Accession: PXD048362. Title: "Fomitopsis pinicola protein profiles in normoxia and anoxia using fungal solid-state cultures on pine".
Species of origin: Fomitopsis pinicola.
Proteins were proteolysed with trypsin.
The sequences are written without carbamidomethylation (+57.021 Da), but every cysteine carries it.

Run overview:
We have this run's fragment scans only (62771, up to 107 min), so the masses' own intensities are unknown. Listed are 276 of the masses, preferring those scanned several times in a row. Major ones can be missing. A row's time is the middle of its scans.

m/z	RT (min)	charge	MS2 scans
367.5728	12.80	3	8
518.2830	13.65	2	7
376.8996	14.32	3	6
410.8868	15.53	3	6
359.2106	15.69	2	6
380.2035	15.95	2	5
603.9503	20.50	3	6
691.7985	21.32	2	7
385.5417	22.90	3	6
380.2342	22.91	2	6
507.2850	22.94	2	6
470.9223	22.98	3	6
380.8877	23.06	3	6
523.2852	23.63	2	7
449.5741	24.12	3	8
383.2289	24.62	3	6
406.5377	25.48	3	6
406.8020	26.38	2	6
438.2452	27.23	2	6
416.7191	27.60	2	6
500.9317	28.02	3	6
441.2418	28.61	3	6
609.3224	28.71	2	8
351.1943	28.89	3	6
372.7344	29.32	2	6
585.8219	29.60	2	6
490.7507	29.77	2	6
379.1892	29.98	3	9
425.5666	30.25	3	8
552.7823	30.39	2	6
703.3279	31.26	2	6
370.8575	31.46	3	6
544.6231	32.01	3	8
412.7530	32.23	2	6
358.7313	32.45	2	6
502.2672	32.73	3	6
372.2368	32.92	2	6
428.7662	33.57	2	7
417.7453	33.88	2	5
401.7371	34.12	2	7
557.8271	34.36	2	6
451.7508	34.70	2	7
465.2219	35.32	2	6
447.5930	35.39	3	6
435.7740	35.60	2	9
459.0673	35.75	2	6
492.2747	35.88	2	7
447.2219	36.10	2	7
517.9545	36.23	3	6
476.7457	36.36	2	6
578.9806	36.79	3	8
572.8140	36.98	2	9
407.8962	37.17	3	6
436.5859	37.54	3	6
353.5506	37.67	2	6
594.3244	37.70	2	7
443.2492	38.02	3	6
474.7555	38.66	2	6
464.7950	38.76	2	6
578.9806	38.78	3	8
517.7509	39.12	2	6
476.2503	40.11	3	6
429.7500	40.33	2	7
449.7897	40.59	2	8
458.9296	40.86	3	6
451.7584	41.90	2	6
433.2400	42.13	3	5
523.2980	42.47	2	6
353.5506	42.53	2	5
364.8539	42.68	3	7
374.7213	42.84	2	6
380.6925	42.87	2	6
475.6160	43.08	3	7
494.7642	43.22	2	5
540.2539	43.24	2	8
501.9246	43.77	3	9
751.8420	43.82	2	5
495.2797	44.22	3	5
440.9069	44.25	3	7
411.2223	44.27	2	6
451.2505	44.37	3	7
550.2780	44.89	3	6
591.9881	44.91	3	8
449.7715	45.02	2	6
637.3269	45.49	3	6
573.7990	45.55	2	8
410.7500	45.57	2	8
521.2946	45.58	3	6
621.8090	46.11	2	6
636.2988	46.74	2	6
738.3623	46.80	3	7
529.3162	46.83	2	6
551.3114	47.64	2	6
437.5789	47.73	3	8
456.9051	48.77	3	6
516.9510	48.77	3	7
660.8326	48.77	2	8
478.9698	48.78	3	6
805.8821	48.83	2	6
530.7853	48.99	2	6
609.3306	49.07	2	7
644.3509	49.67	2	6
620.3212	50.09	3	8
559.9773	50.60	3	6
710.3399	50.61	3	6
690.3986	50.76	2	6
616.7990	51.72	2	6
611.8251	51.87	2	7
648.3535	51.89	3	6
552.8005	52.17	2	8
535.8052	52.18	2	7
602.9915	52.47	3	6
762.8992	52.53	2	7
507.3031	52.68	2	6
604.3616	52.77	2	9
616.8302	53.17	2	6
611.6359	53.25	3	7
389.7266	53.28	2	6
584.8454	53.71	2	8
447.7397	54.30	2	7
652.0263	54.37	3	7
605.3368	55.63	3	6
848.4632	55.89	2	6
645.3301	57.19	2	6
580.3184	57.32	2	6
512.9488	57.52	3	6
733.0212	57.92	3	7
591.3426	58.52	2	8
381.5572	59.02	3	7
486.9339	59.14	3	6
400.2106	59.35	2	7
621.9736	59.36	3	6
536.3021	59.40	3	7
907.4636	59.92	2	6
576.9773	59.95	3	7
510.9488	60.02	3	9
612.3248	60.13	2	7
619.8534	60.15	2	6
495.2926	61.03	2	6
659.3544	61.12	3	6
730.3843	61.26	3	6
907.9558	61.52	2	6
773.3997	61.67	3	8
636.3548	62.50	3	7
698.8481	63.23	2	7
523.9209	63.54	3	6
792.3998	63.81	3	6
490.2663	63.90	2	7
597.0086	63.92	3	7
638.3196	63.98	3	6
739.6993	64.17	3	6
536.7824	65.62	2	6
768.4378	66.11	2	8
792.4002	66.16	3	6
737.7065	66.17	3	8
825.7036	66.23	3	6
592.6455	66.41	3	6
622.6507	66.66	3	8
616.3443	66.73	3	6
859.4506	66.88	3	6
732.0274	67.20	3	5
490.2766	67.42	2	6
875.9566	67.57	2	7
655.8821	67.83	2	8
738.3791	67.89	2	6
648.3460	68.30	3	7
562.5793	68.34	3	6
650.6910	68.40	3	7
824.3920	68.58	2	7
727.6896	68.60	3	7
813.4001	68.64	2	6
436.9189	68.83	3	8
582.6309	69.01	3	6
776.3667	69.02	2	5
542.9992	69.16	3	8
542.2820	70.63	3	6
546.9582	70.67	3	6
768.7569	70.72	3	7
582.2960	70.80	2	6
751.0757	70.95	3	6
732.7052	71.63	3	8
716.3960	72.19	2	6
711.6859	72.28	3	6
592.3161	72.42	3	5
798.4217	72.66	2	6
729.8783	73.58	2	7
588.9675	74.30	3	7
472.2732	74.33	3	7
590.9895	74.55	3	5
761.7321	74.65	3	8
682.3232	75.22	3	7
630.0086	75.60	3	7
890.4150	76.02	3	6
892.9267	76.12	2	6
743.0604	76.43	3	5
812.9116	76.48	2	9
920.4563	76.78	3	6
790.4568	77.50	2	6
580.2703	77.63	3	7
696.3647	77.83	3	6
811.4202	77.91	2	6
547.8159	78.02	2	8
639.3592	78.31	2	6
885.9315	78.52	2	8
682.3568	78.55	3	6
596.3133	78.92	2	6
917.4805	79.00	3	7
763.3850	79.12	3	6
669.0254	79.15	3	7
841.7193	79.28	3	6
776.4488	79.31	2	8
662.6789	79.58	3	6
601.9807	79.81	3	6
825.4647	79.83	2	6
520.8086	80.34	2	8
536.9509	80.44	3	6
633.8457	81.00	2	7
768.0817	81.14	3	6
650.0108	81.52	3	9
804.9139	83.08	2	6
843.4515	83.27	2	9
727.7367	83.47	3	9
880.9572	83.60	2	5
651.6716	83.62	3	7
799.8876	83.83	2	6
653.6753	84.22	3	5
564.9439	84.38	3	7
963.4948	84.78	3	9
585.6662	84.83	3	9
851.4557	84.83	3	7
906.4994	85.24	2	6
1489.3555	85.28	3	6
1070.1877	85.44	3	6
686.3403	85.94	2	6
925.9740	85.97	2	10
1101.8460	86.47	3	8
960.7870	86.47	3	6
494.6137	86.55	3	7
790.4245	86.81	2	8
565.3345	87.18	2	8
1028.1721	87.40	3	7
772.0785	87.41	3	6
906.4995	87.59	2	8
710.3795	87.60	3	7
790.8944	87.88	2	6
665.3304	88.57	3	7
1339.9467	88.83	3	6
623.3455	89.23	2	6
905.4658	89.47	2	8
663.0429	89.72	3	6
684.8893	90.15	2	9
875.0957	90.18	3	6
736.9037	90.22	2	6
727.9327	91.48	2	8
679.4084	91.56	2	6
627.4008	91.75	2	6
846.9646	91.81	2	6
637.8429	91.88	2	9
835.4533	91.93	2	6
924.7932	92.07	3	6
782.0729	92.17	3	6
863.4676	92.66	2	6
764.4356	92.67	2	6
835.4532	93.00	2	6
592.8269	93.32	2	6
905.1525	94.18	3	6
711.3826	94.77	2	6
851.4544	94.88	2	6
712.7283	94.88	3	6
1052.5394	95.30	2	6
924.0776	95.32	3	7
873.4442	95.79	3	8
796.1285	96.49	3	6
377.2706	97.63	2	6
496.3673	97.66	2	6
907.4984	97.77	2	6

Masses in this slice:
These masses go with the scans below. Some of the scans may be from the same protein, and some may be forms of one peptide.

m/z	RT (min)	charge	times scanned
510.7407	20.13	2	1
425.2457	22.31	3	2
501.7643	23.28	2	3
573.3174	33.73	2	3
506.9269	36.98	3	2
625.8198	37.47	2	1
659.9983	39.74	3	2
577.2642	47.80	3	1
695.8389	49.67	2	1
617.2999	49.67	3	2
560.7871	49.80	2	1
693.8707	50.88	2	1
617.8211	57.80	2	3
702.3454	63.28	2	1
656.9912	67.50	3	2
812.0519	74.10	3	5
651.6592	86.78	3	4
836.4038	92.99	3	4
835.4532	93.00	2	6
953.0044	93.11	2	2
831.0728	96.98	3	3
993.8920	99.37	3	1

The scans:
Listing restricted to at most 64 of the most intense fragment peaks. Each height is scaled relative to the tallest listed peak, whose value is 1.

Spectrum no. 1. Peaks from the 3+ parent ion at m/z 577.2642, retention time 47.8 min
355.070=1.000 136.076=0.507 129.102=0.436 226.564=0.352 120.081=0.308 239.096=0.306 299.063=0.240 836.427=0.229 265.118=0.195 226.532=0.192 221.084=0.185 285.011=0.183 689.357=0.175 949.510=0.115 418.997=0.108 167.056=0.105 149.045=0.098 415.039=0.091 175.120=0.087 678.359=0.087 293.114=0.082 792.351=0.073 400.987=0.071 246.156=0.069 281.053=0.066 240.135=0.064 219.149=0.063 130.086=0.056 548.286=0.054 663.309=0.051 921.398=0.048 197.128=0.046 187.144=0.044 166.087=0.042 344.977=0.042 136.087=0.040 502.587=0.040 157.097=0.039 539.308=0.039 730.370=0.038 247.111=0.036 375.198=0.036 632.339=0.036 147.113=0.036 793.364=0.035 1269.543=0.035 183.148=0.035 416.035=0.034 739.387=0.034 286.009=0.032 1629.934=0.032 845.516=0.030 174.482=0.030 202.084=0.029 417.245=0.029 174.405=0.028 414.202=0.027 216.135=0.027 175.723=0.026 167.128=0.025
Proposed peptide: FVSKDTMEEDMLER (prob. 90%)
Source protein: Transcription regulator (FOMPIDRAFT_38562, S8FH70, Fomitopsis schrenkii)
Peaks accounted for: 175.120: y(1); 417.245: y(3); 548.286: y(4); 663.309: y(5); 792.351: y(6); 921.398: y(7); 678.359: b(6); 219.149: a(2); 120.081: Imm-F
Probable co-eluting peptide: YEETEKLFGGSIEAR (3+), giving 246.156: y(2); 293.114: b(2); 375.198: y(3); 632.339: y(6); 689.357: y(7); 836.427: y(8); 949.510: y(9)

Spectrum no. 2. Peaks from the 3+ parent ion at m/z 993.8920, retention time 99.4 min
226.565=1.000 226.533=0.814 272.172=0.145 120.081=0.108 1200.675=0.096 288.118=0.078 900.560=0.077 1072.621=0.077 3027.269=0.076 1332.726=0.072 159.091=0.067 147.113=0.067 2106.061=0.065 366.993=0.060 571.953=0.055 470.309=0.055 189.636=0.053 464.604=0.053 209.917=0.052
Proposed peptide: TADLVLLDVAPLSLGVAMQGDIFGIVVPR (prob. 60%); another sequence or form (prob. 40%)
Source protein: non-chaperonin molecular chaperone ATPase (FOMPIDRAFT_1021055, S8ENZ4, Fomitopsis schrenkii), if the peptide is right
Peaks accounted for: 272.172: y(2); 470.309: y(4); 900.560: y(8); 1072.621: y(10); 1200.675: y(11); 288.118: b(3); 120.081: Imm-F

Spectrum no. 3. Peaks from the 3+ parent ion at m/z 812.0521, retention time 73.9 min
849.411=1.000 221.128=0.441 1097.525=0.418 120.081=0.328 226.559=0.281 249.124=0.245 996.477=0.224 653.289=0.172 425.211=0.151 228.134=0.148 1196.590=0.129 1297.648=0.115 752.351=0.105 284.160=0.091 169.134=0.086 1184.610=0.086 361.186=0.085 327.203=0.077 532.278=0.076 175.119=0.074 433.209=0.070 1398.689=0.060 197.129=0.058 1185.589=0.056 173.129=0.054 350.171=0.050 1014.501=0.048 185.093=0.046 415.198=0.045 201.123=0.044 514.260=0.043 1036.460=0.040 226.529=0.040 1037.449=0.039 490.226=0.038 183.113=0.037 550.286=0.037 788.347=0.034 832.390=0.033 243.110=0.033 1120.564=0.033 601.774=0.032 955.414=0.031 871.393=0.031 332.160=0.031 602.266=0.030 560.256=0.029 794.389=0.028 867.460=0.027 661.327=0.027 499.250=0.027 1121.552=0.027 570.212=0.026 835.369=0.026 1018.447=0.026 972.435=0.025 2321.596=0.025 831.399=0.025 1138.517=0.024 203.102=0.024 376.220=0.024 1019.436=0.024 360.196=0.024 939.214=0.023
Proposed peptide: TFTTVEDNQTTVTFPVYEGER (prob. 99%)
Source protein: non-chaperonin molecular chaperone ATPase (FOMPIDRAFT_1021055, S8ENZ4, Fomitopsis schrenkii)
Peaks accounted for: 175.119: y(1); 361.186: y(3); 490.226: y(4); 653.289: y(5); 752.351: y(6); 849.411: y(7); 425.211: y(7)^2; 996.477: y(8); 1097.525: y(9); 1196.590: y(10); 1297.648: y(11); 1398.689: y(12); 249.124: b(2); 350.171: b(3); 550.286: b(5); 1036.460: b(9); 831.399: y(7)-18; 832.390: y(7)-17; 332.160: b(3)-18; 433.209: b(4)-18; 532.278: b(5)-18; 661.327: b(6)-18; 1018.447: b(9)-18; 1019.436: b(9)-17; 221.128: a(2); 169.134: PV-28 internal; 173.129: TV-28 internal; 183.113: TV-18 internal; 185.093: TT-18 internal; 197.129: PV internal; 201.123: TV internal; 203.102: TT internal; 243.110: NQ internal; 120.081: Imm-F

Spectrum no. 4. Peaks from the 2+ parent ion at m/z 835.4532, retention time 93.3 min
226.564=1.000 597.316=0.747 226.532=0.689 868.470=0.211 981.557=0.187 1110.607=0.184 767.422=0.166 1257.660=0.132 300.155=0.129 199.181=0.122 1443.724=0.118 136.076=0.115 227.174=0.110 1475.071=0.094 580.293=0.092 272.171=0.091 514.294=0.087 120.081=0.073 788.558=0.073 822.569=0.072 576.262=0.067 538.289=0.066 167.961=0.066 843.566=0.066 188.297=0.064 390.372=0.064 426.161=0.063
Proposed peptide: LLGEFELTGIPPMPR (prob. 99%)
Source protein: non-chaperonin molecular chaperone ATPase (FOMPIDRAFT_1021055, S8ENZ4, Fomitopsis schrenkii)
Peaks accounted for: 272.171: y(2); 597.316: y(5); 767.422: y(7); 868.470: y(8); 981.557: y(9); 1257.660: y(11); 1443.724: y(13); 227.174: b(2); 580.293: y(5)-17; 199.181: a(2); 300.155: LGE internal; 120.081: Imm-F

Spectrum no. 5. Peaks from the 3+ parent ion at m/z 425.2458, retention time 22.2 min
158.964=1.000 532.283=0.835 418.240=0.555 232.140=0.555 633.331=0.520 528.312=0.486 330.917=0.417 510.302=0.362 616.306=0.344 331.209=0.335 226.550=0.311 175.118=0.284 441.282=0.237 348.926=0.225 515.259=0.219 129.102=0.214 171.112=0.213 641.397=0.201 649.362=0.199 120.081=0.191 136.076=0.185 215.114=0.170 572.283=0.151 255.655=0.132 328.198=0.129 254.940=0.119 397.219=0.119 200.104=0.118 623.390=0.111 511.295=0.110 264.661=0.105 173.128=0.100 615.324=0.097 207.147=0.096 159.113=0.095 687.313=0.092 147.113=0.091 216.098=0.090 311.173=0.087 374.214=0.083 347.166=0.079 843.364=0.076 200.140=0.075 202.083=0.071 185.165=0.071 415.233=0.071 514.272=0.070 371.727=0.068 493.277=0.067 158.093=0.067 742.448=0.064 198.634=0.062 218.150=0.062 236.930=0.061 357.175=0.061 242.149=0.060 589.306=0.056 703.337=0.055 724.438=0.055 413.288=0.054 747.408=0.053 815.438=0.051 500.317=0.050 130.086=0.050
Proposed peptide: KAQISITNSVGR (prob. 99%)
Source protein: non-chaperonin molecular chaperone ATPase (FOMPIDRAFT_1021055, S8ENZ4, Fomitopsis schrenkii)
Peaks accounted for: 175.118: y(1); 232.140: y(2); 331.209: y(3); 418.240: y(4); 532.283: y(5); 633.331: y(6); 200.140: b(2); 328.198: b(3); 441.282: b(4); 528.312: b(5); 264.661: b(5)^2; 641.397: b(6); 742.448: b(7); 371.727: b(7)^2; 158.093: y(1)-17; 215.114: y(2)-17; 514.272: y(5)-18; 515.259: y(5)-17; 615.324: y(6)-18; 616.306: y(6)-17; 815.438: y(8)-18; 311.173: b(3)-17; 510.302: b(5)-18; 255.655: b(5)-18^2; 623.390: b(6)-18; 724.438: b(7)-18; 413.288: a(4); 500.317: a(5); 200.104: AQ internal; 202.083: NS internal; 216.098: TN internal; 242.149: QI internal

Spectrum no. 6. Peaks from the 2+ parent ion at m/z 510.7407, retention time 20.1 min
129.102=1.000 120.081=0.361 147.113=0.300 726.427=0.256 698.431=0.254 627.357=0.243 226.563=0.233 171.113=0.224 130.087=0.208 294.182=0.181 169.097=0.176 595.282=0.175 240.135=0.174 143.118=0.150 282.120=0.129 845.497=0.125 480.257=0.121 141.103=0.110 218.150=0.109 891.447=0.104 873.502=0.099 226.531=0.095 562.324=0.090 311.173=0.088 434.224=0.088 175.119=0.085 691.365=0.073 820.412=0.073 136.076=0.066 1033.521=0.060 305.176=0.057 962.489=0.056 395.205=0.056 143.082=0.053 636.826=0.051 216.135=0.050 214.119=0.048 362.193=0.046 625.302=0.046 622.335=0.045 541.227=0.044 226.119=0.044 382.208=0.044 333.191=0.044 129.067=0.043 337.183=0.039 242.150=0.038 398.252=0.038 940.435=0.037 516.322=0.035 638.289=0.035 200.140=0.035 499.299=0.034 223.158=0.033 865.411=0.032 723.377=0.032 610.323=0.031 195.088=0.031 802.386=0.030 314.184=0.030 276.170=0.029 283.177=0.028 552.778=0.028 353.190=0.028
Proposed peptide: [Gln->pyro-Glu]-QADKDFSAR (prob. 99%)
Source protein: non-chaperonin molecular chaperone ATPase (FOMPIDRAFT_1021055, S8ENZ4, Fomitopsis schrenkii)
Peaks accounted for: 175.119: y(1); 333.191: y(3); 480.257: y(4); 595.282: y(5); 723.377: y(6); 362.193: y(6)^2; 541.227: b(5); 353.190: y(6)-18^2; 120.081: Imm-F
Probable co-eluting peptide: RLQTQVFK (2+), giving 147.113: y(1); 294.182: y(2); 398.252: b(3); 499.299: b(4); 627.357: b(5); 726.427: b(6); 873.502: b(7)

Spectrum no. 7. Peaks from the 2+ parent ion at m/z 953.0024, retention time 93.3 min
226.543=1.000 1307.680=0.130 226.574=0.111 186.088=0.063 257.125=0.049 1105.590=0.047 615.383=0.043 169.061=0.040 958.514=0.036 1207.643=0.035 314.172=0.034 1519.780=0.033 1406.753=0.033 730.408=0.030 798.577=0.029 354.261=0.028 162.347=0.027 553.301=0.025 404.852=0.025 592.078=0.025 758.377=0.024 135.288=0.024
Proposed peptide: GQAELVTTFEVDANGLLK (prob. 90%)
Source protein: non-chaperonin molecular chaperone ATPase (FOMPIDRAFT_1021055, S8ENZ4, Fomitopsis schrenkii)
Peaks accounted for: 615.383: y(6); 730.408: y(7); 958.514: y(9); 1105.590: y(10); 553.301: y(10)^2; 1307.680: y(12); 1406.753: y(13); 186.088: b(2); 257.125: b(3); 169.061: b(2)-17; 314.172: AEL internal

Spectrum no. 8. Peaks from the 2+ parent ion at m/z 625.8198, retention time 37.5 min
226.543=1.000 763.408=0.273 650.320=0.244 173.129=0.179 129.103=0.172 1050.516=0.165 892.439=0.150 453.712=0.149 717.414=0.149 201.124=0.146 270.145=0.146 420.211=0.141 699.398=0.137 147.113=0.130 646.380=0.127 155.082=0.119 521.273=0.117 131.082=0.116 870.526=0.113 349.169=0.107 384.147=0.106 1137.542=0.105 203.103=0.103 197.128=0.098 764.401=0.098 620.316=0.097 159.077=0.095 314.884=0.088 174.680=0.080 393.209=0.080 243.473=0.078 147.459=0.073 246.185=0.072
Proposed peptide: LSSAEIEQM[Oxidation]VK (prob. 99%)
Source protein: non-chaperonin molecular chaperone ATPase (FOMPIDRAFT_1021055, S8ENZ4, Fomitopsis schrenkii)
Peaks accounted for: 147.113: y(1); 246.185: y(2); 393.209: y(3); 521.273: y(4); 650.320: y(5); 763.408: y(6); 892.439: y(7); 1050.516: y(9); 1137.542: y(10); 201.124: b(2); 129.103: y(1)-18; 270.145: b(3)-18; 173.129: a(2)

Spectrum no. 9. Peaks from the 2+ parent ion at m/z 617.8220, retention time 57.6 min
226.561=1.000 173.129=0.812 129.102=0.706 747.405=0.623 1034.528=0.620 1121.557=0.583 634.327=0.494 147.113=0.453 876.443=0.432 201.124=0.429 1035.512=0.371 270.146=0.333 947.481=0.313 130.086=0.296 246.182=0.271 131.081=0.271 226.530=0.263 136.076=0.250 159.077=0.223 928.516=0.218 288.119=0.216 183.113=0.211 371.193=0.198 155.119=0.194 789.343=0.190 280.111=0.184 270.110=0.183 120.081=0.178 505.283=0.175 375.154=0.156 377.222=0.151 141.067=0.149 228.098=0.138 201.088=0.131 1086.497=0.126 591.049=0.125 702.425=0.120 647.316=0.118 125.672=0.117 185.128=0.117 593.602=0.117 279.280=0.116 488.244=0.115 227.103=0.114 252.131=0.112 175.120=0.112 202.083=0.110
Relative to scan 8, the neutral mass is about 16.00 Da lighter. Recurring here: scan 8's b(2), y(1) and y(2). Shifted by that mass: scan 8's y(3) to 377.222, y(4) to 505.283, y(5) to 634.327, y(6) to 747.405, y(7) to 876.443.
Proposed peptide: LSSAEIEQMVK (prob. 99%)
Source protein: non-chaperonin molecular chaperone ATPase (FOMPIDRAFT_1021055, S8ENZ4, Fomitopsis schrenkii)
Peaks accounted for: 147.113: y(1); 246.182: y(2); 377.222: y(3); 505.283: y(4); 634.327: y(5); 747.405: y(6); 876.443: y(7); 947.481: y(8); 1034.528: y(9); 1121.557: y(10); 201.124: b(2); 488.244: b(5); 129.102: y(1)-18; 130.086: y(1)-17; 183.113: b(2)-18; 270.146: b(3)-18; 173.129: a(2); 131.081: SA-28 internal; 141.067: SA-18 internal; 159.077: SA internal; 201.088: AE internal; 270.110: SAE-18 internal; 288.119: SAE internal; 371.193: IEQ internal; 375.154: SSAE internal

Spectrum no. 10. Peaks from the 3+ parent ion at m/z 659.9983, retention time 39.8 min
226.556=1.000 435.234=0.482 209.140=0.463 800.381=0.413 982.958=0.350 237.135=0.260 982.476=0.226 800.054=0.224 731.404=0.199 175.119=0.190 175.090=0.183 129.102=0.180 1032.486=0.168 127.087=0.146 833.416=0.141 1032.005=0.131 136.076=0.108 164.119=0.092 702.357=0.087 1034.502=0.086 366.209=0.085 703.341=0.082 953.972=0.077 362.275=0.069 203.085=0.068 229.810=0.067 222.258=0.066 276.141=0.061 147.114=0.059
Proposed peptide: AMEKLEIEDSTADELRK (prob. 90%)
Source protein: non-chaperonin molecular chaperone ATPase (FOMPIDRAFT_1021055, S8ENZ4, Fomitopsis schrenkii)
Peaks accounted for: 147.114: y(1); 731.404: y(6); 366.209: y(6)^2; 1034.502: y(9); 703.341: y(12)^2; 953.972: y(16)^2; 203.085: b(2); 702.357: b(6); 129.102: y(1)-18; 175.090: a(2)

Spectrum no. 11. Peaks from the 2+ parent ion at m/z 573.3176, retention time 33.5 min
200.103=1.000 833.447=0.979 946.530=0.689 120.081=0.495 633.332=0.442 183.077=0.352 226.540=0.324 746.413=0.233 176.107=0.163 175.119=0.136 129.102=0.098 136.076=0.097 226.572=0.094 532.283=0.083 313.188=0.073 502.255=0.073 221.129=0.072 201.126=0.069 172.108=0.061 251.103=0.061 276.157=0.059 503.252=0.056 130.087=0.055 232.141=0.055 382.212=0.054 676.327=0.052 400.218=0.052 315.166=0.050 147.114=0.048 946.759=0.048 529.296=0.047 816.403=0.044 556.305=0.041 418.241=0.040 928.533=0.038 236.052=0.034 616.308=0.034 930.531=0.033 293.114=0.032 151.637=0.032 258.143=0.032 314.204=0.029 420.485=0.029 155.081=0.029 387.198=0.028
Compared with scan 5, this peptide measures about 128.09 Da lighter. Shared peaks include that scan's y(1), y(2), y(4), y(5) and y(6). Shifted by that mass: that scan's b(3) to 200.103 (b(2) here), b(4) to 313.188 (b(3) here), b(5) to 400.218 (b(4) here).
Proposed peptide: AQISITNSVGR (prob. 99%)
Source protein: non-chaperonin molecular chaperone ATPase (FOMPIDRAFT_1021055, S8ENZ4, Fomitopsis schrenkii)
Peaks accounted for: 175.119: y(1); 232.141: y(2); 418.241: y(4); 532.283: y(5); 633.332: y(6); 746.413: y(7); 833.447: y(8); 946.530: y(9); 200.103: b(2); 313.188: b(3); 400.218: b(4); 616.308: y(6)-17; 183.077: b(2)-17; 382.212: b(4)-18; 172.108: a(2); 201.126: IS internal

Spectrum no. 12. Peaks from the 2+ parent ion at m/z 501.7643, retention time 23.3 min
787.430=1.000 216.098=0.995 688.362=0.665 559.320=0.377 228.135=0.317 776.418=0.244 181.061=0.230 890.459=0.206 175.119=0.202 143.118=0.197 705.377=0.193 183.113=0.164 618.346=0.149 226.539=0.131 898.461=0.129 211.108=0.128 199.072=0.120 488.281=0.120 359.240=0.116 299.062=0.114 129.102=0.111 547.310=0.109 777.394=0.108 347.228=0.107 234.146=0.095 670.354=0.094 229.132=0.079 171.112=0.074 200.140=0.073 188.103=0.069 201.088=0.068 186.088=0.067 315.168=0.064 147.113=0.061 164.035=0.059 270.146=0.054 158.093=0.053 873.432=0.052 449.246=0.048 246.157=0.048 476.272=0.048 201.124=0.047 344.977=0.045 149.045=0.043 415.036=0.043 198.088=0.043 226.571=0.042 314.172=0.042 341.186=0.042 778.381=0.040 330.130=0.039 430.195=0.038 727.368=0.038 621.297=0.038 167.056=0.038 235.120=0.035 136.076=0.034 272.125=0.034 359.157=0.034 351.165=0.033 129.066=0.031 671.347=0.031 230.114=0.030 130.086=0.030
Proposed peptide: SQVEAELAR (prob. 99%)
Source protein: non-chaperonin molecular chaperone ATPase (FOMPIDRAFT_1021055, S8ENZ4, Fomitopsis schrenkii)
Peaks accounted for: 175.119: y(1); 246.157: y(2); 359.240: y(3); 488.281: y(4); 559.320: y(5); 688.362: y(6); 787.430: y(7); 216.098: b(2); 315.168: b(3); 158.093: y(1)-17; 229.132: y(2)-17; 670.354: y(6)-18; 898.461: y(8)-17; 449.246: y(8)-18^2; 198.088: b(2)-18; 199.072: b(2)-17; 188.103: a(2); 201.088: EA internal; 314.172: AEL internal; 330.130: EAE internal
Probable co-eluting peptide: LNASAAELSK (2+), giving 147.113: y(1); 228.135: b(2); 234.146: y(2); 347.228: y(3); 476.272: y(4); 547.310: y(5); 618.346: y(6); 705.377: y(7); 776.418: y(8); 890.459: y(9)

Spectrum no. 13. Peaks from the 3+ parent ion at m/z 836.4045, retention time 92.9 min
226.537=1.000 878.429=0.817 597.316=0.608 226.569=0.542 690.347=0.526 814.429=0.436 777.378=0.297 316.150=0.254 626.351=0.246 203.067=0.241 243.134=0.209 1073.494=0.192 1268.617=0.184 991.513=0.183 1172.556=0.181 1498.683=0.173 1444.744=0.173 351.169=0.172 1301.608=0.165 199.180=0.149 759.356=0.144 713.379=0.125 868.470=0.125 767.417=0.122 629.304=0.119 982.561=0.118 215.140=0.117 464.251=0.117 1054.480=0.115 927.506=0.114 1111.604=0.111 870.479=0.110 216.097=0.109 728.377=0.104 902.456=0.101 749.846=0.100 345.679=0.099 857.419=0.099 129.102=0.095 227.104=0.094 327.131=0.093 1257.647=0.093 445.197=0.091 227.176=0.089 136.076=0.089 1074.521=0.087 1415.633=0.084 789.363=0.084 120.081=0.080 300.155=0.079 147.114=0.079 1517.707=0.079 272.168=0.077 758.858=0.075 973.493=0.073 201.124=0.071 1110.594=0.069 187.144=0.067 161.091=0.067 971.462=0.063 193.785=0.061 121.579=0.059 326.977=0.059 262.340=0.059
Proposed peptide: SDLESYIHQVENTITSPEIGM[Oxidation]K (prob. 99%)
Source protein: non-chaperonin molecular chaperone ATPase (FOMPIDRAFT_1021055, S8ENZ4, Fomitopsis schrenkii)
Peaks accounted for: 147.114: y(1); 351.169: y(3); 464.251: y(4); 690.347: y(6); 345.679: y(6)^2; 777.378: y(7); 878.429: y(8); 991.513: y(9); 203.067: b(2); 316.150: b(3); 445.197: b(4); 1073.494: b(9); 1172.556: b(10); 1301.608: b(11); 1415.633: b(12); 758.858: b(13)^2; 129.102: y(1)-18; 626.351: y(6)-64; 713.379: y(7)-64; 759.356: y(7)-18; 814.429: y(8)-64; 973.493: y(9)-18; 1498.683: b(13)-18; 749.846: b(13)-18^2; 300.155: EIG internal; 136.076: Imm-Y

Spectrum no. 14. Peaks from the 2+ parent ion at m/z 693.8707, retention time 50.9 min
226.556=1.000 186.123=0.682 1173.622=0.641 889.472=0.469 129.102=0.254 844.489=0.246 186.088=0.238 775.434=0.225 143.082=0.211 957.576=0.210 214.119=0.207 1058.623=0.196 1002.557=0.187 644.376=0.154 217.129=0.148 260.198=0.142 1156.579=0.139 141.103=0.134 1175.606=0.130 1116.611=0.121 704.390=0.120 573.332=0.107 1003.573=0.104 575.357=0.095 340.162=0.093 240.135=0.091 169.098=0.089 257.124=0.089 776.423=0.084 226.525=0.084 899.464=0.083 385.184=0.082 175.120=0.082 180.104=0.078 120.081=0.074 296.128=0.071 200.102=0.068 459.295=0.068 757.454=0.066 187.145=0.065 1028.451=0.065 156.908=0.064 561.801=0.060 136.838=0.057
Proposed peptide: NVGNINAETVLSR (prob. 99%)
Source protein: Transcription regulator (FOMPIDRAFT_38562, S8FH70, Fomitopsis schrenkii)
Peaks accounted for: 175.120: y(1); 575.357: y(5); 704.390: y(6); 775.434: y(7); 889.472: y(8); 1002.557: y(9); 1116.611: y(10); 1173.622: y(11); 214.119: b(2); 385.184: b(4); 1156.579: y(11)-17; 186.123: a(2)
Probable co-eluting peptide: AAGQTLSLANAQKL (2+), giving 143.082: b(2); 200.102: b(3); 260.198: y(2); 459.295: y(4); 644.376: y(6); 757.454: y(7); 844.489: y(8); 957.576: y(9); 1058.623: y(10)

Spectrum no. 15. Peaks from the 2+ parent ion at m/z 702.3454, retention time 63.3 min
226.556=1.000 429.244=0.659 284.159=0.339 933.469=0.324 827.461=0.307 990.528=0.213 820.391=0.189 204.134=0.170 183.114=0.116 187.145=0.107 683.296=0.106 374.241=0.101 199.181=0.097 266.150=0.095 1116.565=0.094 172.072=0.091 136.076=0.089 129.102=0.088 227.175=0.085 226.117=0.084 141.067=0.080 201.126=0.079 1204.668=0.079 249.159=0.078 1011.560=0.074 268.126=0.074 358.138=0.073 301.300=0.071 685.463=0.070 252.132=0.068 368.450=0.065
Proposed peptide: GENGILADEMGLGK (prob. 90%)
Source protein: Transcription regulator (FOMPIDRAFT_38562, S8FH70, Fomitopsis schrenkii)
Peaks accounted for: 204.134: y(2); 374.241: y(4); 820.391: y(8); 933.469: y(9); 358.138: b(4); 129.102: y(1)-18

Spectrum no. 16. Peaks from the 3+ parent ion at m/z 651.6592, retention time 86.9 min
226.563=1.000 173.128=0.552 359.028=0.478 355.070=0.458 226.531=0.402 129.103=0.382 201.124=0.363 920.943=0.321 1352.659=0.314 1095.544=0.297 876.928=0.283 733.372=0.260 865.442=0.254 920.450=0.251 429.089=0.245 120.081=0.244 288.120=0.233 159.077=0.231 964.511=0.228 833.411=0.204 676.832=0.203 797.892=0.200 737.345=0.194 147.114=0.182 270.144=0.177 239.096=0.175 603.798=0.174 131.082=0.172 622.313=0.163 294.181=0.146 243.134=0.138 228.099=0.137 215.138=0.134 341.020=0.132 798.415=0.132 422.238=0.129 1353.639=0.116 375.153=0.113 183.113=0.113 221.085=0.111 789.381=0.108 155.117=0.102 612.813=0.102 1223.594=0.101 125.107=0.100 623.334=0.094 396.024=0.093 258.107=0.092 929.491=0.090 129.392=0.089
Against scan 9, the neutral mass is about 718.33 Da heavier. Recurring here: scan 9's b(2) and y(1). Moved by the same mass: that scan's y(2) to 964.511 (y(8) here), y(3) to 1095.544 (y(9) here), y(4) to 1223.594 (y(10) here), y(5) to 1352.659 (y(11) here).
Proposed peptide: LSSAEIEQMVKDAEQFK (prob. 99%)
Source protein: non-chaperonin molecular chaperone ATPase (FOMPIDRAFT_1021055, S8ENZ4, Fomitopsis schrenkii)
Peaks accounted for: 147.114: y(1); 294.181: y(2); 422.238: y(3); 622.313: y(5); 737.345: y(6); 865.442: y(7); 964.511: y(8); 1095.544: y(9); 1223.594: y(10); 1352.659: y(11); 676.832: y(11)^2; 733.372: y(12)^2; 797.892: y(13)^2; 833.411: y(14)^2; 876.928: y(15)^2; 920.450: y(16)^2; 201.124: b(2); 129.103: y(1)-18; 603.798: y(10)-17^2; 789.381: y(13)-17^2; 183.113: b(2)-18; 270.144: b(3)-18; 173.128: a(2); 131.082: SA-28 internal; 159.077: SA internal; 215.138: EI-28 internal; 243.134: EI internal; 258.107: EQ internal; 288.120: SAE internal; 375.153: SSAE internal; 120.081: Imm-F

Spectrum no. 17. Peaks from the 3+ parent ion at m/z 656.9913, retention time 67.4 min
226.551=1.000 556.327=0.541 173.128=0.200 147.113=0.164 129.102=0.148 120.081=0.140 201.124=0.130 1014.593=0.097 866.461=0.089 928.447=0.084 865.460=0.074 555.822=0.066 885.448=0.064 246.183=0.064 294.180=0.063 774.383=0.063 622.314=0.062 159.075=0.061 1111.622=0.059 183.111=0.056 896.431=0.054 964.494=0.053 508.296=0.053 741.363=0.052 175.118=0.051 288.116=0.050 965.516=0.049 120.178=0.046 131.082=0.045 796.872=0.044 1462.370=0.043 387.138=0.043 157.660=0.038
Compared with scan 16, the neutral mass is about 16.00 Da heavier. Recurring here: scan 16's b(2), y(1), y(2), y(5) and y(8). Shifted by that mass, divided by the ion's charge: that scan's y(12)^2 to 741.363, y(16)^2 to 928.447.
Proposed peptide: LSSAEIEQM[Oxidation]VKDAEQFK (prob. 90%)
Source protein: non-chaperonin molecular chaperone ATPase (FOMPIDRAFT_1021055, S8ENZ4, Fomitopsis schrenkii)
Peaks accounted for: 147.113: y(1); 294.180: y(2); 622.314: y(5); 964.494: y(8); 741.363: y(12)^2; 928.447: y(16)^2; 201.124: b(2); 129.102: y(1)-18; 796.872: y(13)-18^2; 183.111: b(2)-18; 173.128: a(2); 288.116: SAE internal; 120.081: Imm-F

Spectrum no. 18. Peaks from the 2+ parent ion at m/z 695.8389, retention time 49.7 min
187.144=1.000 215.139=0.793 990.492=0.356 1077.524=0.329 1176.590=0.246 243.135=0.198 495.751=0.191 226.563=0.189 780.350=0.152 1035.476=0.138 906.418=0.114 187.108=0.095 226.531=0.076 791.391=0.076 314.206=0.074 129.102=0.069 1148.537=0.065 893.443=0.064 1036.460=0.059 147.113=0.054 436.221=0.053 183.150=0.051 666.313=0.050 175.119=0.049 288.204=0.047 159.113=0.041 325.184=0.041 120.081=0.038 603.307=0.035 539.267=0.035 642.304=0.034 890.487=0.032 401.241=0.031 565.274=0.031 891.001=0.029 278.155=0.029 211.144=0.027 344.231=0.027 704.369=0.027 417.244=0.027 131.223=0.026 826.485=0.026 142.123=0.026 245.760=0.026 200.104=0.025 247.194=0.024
Proposed peptide: LEIEDSTADELR (prob. 99%)
Source protein: non-chaperonin molecular chaperone ATPase (FOMPIDRAFT_1021055, S8ENZ4, Fomitopsis schrenkii)
Peaks accounted for: 175.119: y(1); 288.204: y(2); 417.244: y(3); 603.307: y(5); 704.369: y(6); 791.391: y(7); 906.418: y(8); 1035.476: y(9); 1148.537: y(10); 243.135: b(2); 215.139: a(2)
Probable co-eluting peptide: TIVSPLNTESAMK (2+), giving 147.113: y(1); 278.155: y(2); 314.206: b(3); 401.241: b(4); 436.221: y(4); 666.313: y(6); 893.443: y(8); 990.492: y(9); 1077.524: y(10); 1176.590: y(11)

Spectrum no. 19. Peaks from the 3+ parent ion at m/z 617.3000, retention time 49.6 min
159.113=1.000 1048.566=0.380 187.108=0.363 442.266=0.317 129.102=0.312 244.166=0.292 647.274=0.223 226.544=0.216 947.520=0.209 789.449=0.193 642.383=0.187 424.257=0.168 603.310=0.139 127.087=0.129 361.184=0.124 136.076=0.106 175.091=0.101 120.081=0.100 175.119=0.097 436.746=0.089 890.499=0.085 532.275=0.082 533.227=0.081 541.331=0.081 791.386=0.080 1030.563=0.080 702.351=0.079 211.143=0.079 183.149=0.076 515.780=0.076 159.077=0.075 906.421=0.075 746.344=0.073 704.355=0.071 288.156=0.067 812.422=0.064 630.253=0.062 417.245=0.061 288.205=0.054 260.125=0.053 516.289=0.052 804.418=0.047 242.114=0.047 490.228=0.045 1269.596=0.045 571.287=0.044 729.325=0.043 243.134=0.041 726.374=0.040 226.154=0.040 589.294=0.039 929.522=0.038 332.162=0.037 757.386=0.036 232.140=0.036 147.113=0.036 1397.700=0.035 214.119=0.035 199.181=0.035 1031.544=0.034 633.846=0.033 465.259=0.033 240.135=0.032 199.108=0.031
Compared with scan 10, the neutral mass is about 128.09 Da lighter. Recurring here: that scan's b(6). Moved by the same mass: that scan's y(6) to 603.310 (y(5) here), y(9) to 906.421 (y(8) here).
Proposed peptide: AMEKLEIEDSTADELR (prob. 90%)
Source protein: non-chaperonin molecular chaperone ATPase (FOMPIDRAFT_1021055, S8ENZ4, Fomitopsis schrenkii)
Peaks accounted for: 175.119: y(1); 288.205: y(2); 417.245: y(3); 532.275: y(4); 603.310: y(5); 704.355: y(6); 791.386: y(7); 906.421: y(8); 702.351: b(6); 175.091: a(2)
Probable co-eluting peptide: SVTGTFTVPTPK (2+), giving 147.113: y(1); 187.108: b(2); 244.166: y(2); 288.156: b(3); 442.266: y(4); 541.331: y(5); 642.383: y(6); 789.449: y(7); 890.499: y(8); 947.520: y(9); 1048.566: y(10)

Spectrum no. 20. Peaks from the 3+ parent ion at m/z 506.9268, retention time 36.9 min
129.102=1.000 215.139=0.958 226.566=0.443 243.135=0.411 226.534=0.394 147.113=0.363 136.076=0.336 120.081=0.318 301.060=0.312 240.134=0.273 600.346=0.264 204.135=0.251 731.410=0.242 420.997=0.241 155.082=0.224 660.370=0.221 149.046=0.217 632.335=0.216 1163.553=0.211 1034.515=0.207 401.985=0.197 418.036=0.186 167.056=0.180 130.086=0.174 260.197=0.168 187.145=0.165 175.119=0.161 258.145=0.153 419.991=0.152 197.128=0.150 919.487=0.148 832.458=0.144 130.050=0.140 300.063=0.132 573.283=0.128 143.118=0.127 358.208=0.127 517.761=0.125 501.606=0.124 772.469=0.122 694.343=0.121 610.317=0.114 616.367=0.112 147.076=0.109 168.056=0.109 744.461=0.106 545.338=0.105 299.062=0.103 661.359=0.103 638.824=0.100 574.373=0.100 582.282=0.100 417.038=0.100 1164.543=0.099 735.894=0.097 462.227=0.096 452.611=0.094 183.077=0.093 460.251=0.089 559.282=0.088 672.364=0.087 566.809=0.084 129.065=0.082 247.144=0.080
Relative to scan 18, this peptide measures about 128.10 Da heavier. The peaks in common include that scan's b(2). Moved by the same mass: that scan's y(3) to 545.338 (y(4) here), y(5) to 731.410 (y(6) here), y(6) to 832.458 (y(7) here), y(7) to 919.487 (y(8) here), y(8) to 1034.515 (y(9) here).
Proposed peptide: LEIEDSTADELRK (prob. 99%)
Source protein: non-chaperonin molecular chaperone ATPase (FOMPIDRAFT_1021055, S8ENZ4, Fomitopsis schrenkii)
Peaks accounted for: 147.113: y(1); 545.338: y(4); 660.370: y(5); 731.410: y(6); 832.458: y(7); 919.487: y(8); 460.251: y(8)^2; 1034.515: y(9); 517.761: y(9)^2; 1163.553: y(10); 582.282: y(10)^2; 638.824: y(11)^2; 243.135: b(2); 129.102: y(1)-18; 130.086: y(1)-17; 573.283: y(10)-18^2; 694.343: y(12)-18^2; 215.139: a(2)

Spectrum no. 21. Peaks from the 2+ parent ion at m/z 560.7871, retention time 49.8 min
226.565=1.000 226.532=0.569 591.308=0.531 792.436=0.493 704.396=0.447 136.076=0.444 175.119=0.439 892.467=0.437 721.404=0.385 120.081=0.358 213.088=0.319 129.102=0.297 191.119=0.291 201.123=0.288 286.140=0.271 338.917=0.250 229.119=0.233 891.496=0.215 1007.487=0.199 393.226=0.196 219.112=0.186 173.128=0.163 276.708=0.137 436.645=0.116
Proposed peptide: LDGMISSELR (prob. 99%)
Source protein: Transcription regulator (FOMPIDRAFT_38562, S8FH70, Fomitopsis schrenkii)
Peaks accounted for: 175.119: y(1); 591.308: y(5); 704.396: y(6); 892.467: y(8); 1007.487: y(9); 229.119: b(2); 286.140: b(3); 201.123: a(2)

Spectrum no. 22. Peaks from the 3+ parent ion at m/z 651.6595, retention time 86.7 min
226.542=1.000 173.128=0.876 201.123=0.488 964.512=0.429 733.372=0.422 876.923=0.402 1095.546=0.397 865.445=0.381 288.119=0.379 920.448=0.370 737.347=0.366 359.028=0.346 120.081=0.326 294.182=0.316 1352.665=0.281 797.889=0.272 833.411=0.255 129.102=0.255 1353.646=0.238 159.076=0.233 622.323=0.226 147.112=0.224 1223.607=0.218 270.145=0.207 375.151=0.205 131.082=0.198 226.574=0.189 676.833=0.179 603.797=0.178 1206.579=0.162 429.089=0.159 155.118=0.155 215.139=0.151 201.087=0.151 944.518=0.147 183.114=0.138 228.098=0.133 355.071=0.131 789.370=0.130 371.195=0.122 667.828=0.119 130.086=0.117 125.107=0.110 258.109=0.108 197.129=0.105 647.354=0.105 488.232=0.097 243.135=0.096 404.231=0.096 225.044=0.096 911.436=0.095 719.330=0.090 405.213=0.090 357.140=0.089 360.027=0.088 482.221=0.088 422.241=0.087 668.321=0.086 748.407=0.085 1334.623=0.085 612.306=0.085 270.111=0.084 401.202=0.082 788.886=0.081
Same precursor as scan 16 and at about the same time. Recurring here: that scan's y(10), y(11), y(11)^2, y(12)^2, y(13)^2, y(14)^2, y(15)^2 and y(16)^2.
Proposed peptide: LSSAEIEQMVKDAEQFK (prob. 99%)
Source protein: non-chaperonin molecular chaperone ATPase (FOMPIDRAFT_1021055, S8ENZ4, Fomitopsis schrenkii)
Peaks accounted for: 147.112: y(1); 294.182: y(2); 422.241: y(3); 622.323: y(5); 737.347: y(6); 865.445: y(7); 964.512: y(8); 1095.546: y(9); 1223.607: y(10); 612.306: y(10)^2; 1352.665: y(11); 676.833: y(11)^2; 733.372: y(12)^2; 797.889: y(13)^2; 833.411: y(14)^2; 876.923: y(15)^2; 920.448: y(16)^2; 201.123: b(2); 488.232: b(5); 129.102: y(1)-18; 130.086: y(1)-17; 404.231: y(3)-18; 405.213: y(3)-17; 719.330: y(6)-18; 1206.579: y(10)-17; 603.797: y(10)-17^2; 1334.623: y(11)-18; 667.828: y(11)-18^2; 668.321: y(11)-17^2; 788.886: y(13)-18^2; 789.370: y(13)-17^2; 911.436: y(16)-18^2; 183.114: b(2)-18; 270.145: b(3)-18; 173.128: a(2); 131.082: SA-28 internal; 159.076: SA internal; 201.087: AE internal; 215.139: EI-28 internal; 243.135: EI internal; 258.109: EQ internal; 270.111: SAE-18 internal; 288.119: SAE internal; 371.195: IEQ internal; 375.151: SSAE internal; 401.202: SAEI internal; 120.081: Imm-F

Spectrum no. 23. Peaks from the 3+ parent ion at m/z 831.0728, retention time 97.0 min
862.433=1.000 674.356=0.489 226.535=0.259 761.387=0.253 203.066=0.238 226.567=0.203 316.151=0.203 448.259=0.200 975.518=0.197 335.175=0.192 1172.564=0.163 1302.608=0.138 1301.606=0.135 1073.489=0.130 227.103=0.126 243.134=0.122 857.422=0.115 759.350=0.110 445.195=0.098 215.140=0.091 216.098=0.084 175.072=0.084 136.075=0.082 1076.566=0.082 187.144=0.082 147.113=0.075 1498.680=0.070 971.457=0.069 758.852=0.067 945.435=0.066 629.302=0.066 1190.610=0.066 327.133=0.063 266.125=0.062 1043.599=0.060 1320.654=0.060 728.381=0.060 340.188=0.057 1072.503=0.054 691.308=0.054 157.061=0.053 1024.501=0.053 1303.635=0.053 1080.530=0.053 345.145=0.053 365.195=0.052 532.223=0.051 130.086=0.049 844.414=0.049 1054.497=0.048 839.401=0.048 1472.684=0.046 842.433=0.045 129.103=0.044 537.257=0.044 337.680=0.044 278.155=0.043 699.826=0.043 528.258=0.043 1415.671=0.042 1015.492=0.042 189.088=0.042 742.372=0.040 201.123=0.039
Relative to scan 13, the neutral mass is about 16.00 Da lighter. Shared peaks include that scan's b(2), b(3), b(4), b(9), b(10), b(11), b(13)^2 and y(1). Shifted by that mass, divided by the ion's charge: scan 13's y(3) to 335.175, y(4) to 448.259, y(6) to 674.356, y(6)^2 to 337.680, y(7) to 761.387.
Proposed peptide: SDLESYIHQVENTITSPEIGMK (prob. 99%)
Source protein: non-chaperonin molecular chaperone ATPase (FOMPIDRAFT_1021055, S8ENZ4, Fomitopsis schrenkii)
Peaks accounted for: 147.113: y(1); 278.155: y(2); 335.175: y(3); 448.259: y(4); 674.356: y(6); 337.680: y(6)^2; 761.387: y(7); 862.433: y(8); 975.518: y(9); 1076.566: y(10); 1190.610: y(11); 842.433: y(15)^2; 203.066: b(2); 316.151: b(3); 445.195: b(4); 532.223: b(5); 945.435: b(8); 1073.489: b(9); 537.257: b(9)^2; 1172.564: b(10); 1301.606: b(11); 758.852: b(13)^2; 129.103: y(1)-18; 130.086: y(1)-17; 844.414: y(8)-18; 1302.608: y(12)-17; 1015.492: y(18)-17^2; 1498.680: b(13)-18; 175.072: a(2); 187.144: TI-28 internal; 189.088: TS internal; 215.140: TI internal; 216.098: NT internal; 227.103: PE internal; 243.134: LE internal; 266.125: HQ internal; 340.188: PEI internal; 365.195: HQV internal; 136.075: Imm-Y; 759.350: b(13)^2+i

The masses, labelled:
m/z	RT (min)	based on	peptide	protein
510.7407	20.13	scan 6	[Gln->pyro-Glu]-QADKDFSAR	non-chaperonin molecular chaperone ATPase (S8ENZ4)
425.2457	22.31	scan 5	KAQISITNSVGR	non-chaperonin molecular chaperone ATPase (S8ENZ4)
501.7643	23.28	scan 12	SQVEAELAR	non-chaperonin molecular chaperone ATPase (S8ENZ4)
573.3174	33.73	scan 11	AQISITNSVGR	non-chaperonin molecular chaperone ATPase (S8ENZ4)
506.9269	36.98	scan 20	LEIEDSTADELRK	non-chaperonin molecular chaperone ATPase (S8ENZ4)
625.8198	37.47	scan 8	LSSAEIEQM[Oxidation]VK	non-chaperonin molecular chaperone ATPase (S8ENZ4)
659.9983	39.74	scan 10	AMEKLEIEDSTADELRK	non-chaperonin molecular chaperone ATPase (S8ENZ4)
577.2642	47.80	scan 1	FVSKDTMEEDMLER	Transcription regulator (S8FH70)
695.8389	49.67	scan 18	LEIEDSTADELR	non-chaperonin molecular chaperone ATPase (S8ENZ4)
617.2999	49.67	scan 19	AMEKLEIEDSTADELR	non-chaperonin molecular chaperone ATPase (S8ENZ4)
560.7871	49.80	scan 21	LDGMISSELR	Transcription regulator (S8FH70)
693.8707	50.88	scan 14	NVGNINAETVLSR	Transcription regulator (S8FH70)
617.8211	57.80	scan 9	LSSAEIEQMVK	non-chaperonin molecular chaperone ATPase (S8ENZ4)
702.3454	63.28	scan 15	GENGILADEMGLGK	Transcription regulator (S8FH70)
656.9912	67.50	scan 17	LSSAEIEQM[Oxidation]VKDAEQFK	non-chaperonin molecular chaperone ATPase (S8ENZ4)
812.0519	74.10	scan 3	TFTTVEDNQTTVTFPVYEGER	non-chaperonin molecular chaperone ATPase (S8ENZ4)
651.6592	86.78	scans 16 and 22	LSSAEIEQMVKDAEQFK	non-chaperonin molecular chaperone ATPase (S8ENZ4)
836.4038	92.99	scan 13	SDLESYIHQVENTITSPEIGM[Oxidation]K	non-chaperonin molecular chaperone ATPase (S8ENZ4)
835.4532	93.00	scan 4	LLGEFELTGIPPMPR	non-chaperonin molecular chaperone ATPase (S8ENZ4)
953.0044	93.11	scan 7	GQAELVTTFEVDANGLLK	non-chaperonin molecular chaperone ATPase (S8ENZ4)
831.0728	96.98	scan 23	SDLESYIHQVENTITSPEIGMK	non-chaperonin molecular chaperone ATPase (S8ENZ4)
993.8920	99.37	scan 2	TADLVLLDVAPLSLGVAMQGDIFGIVVPR (uncertain)	non-chaperonin molecular chaperone ATPase (S8ENZ4), if the peptide is right

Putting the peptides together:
- Scans 1, 14, 15 and 21: 4 peptides of Transcription regulator (FOMPIDRAFT_38562, S8FH70, Fomitopsis schrenkii). These scans cover residues 279-292, 612-621, 690-703 and 977-989 of its 1320 residues.
- Scans 3, 4, 5, 6, 7, 8, 9, 10, 11, 12, 13, 16, 17, 18, 19, 20, 22 and 23: 14 peptides of non-chaperonin molecular chaperone ATPase (FOMPIDRAFT_1021055, S8ENZ4, Fomitopsis schrenkii). These scans cover residues 431-451, 459-491, 502-539, 544-565 and 572-597 of its 614 residues. Scan 2 may belong here too.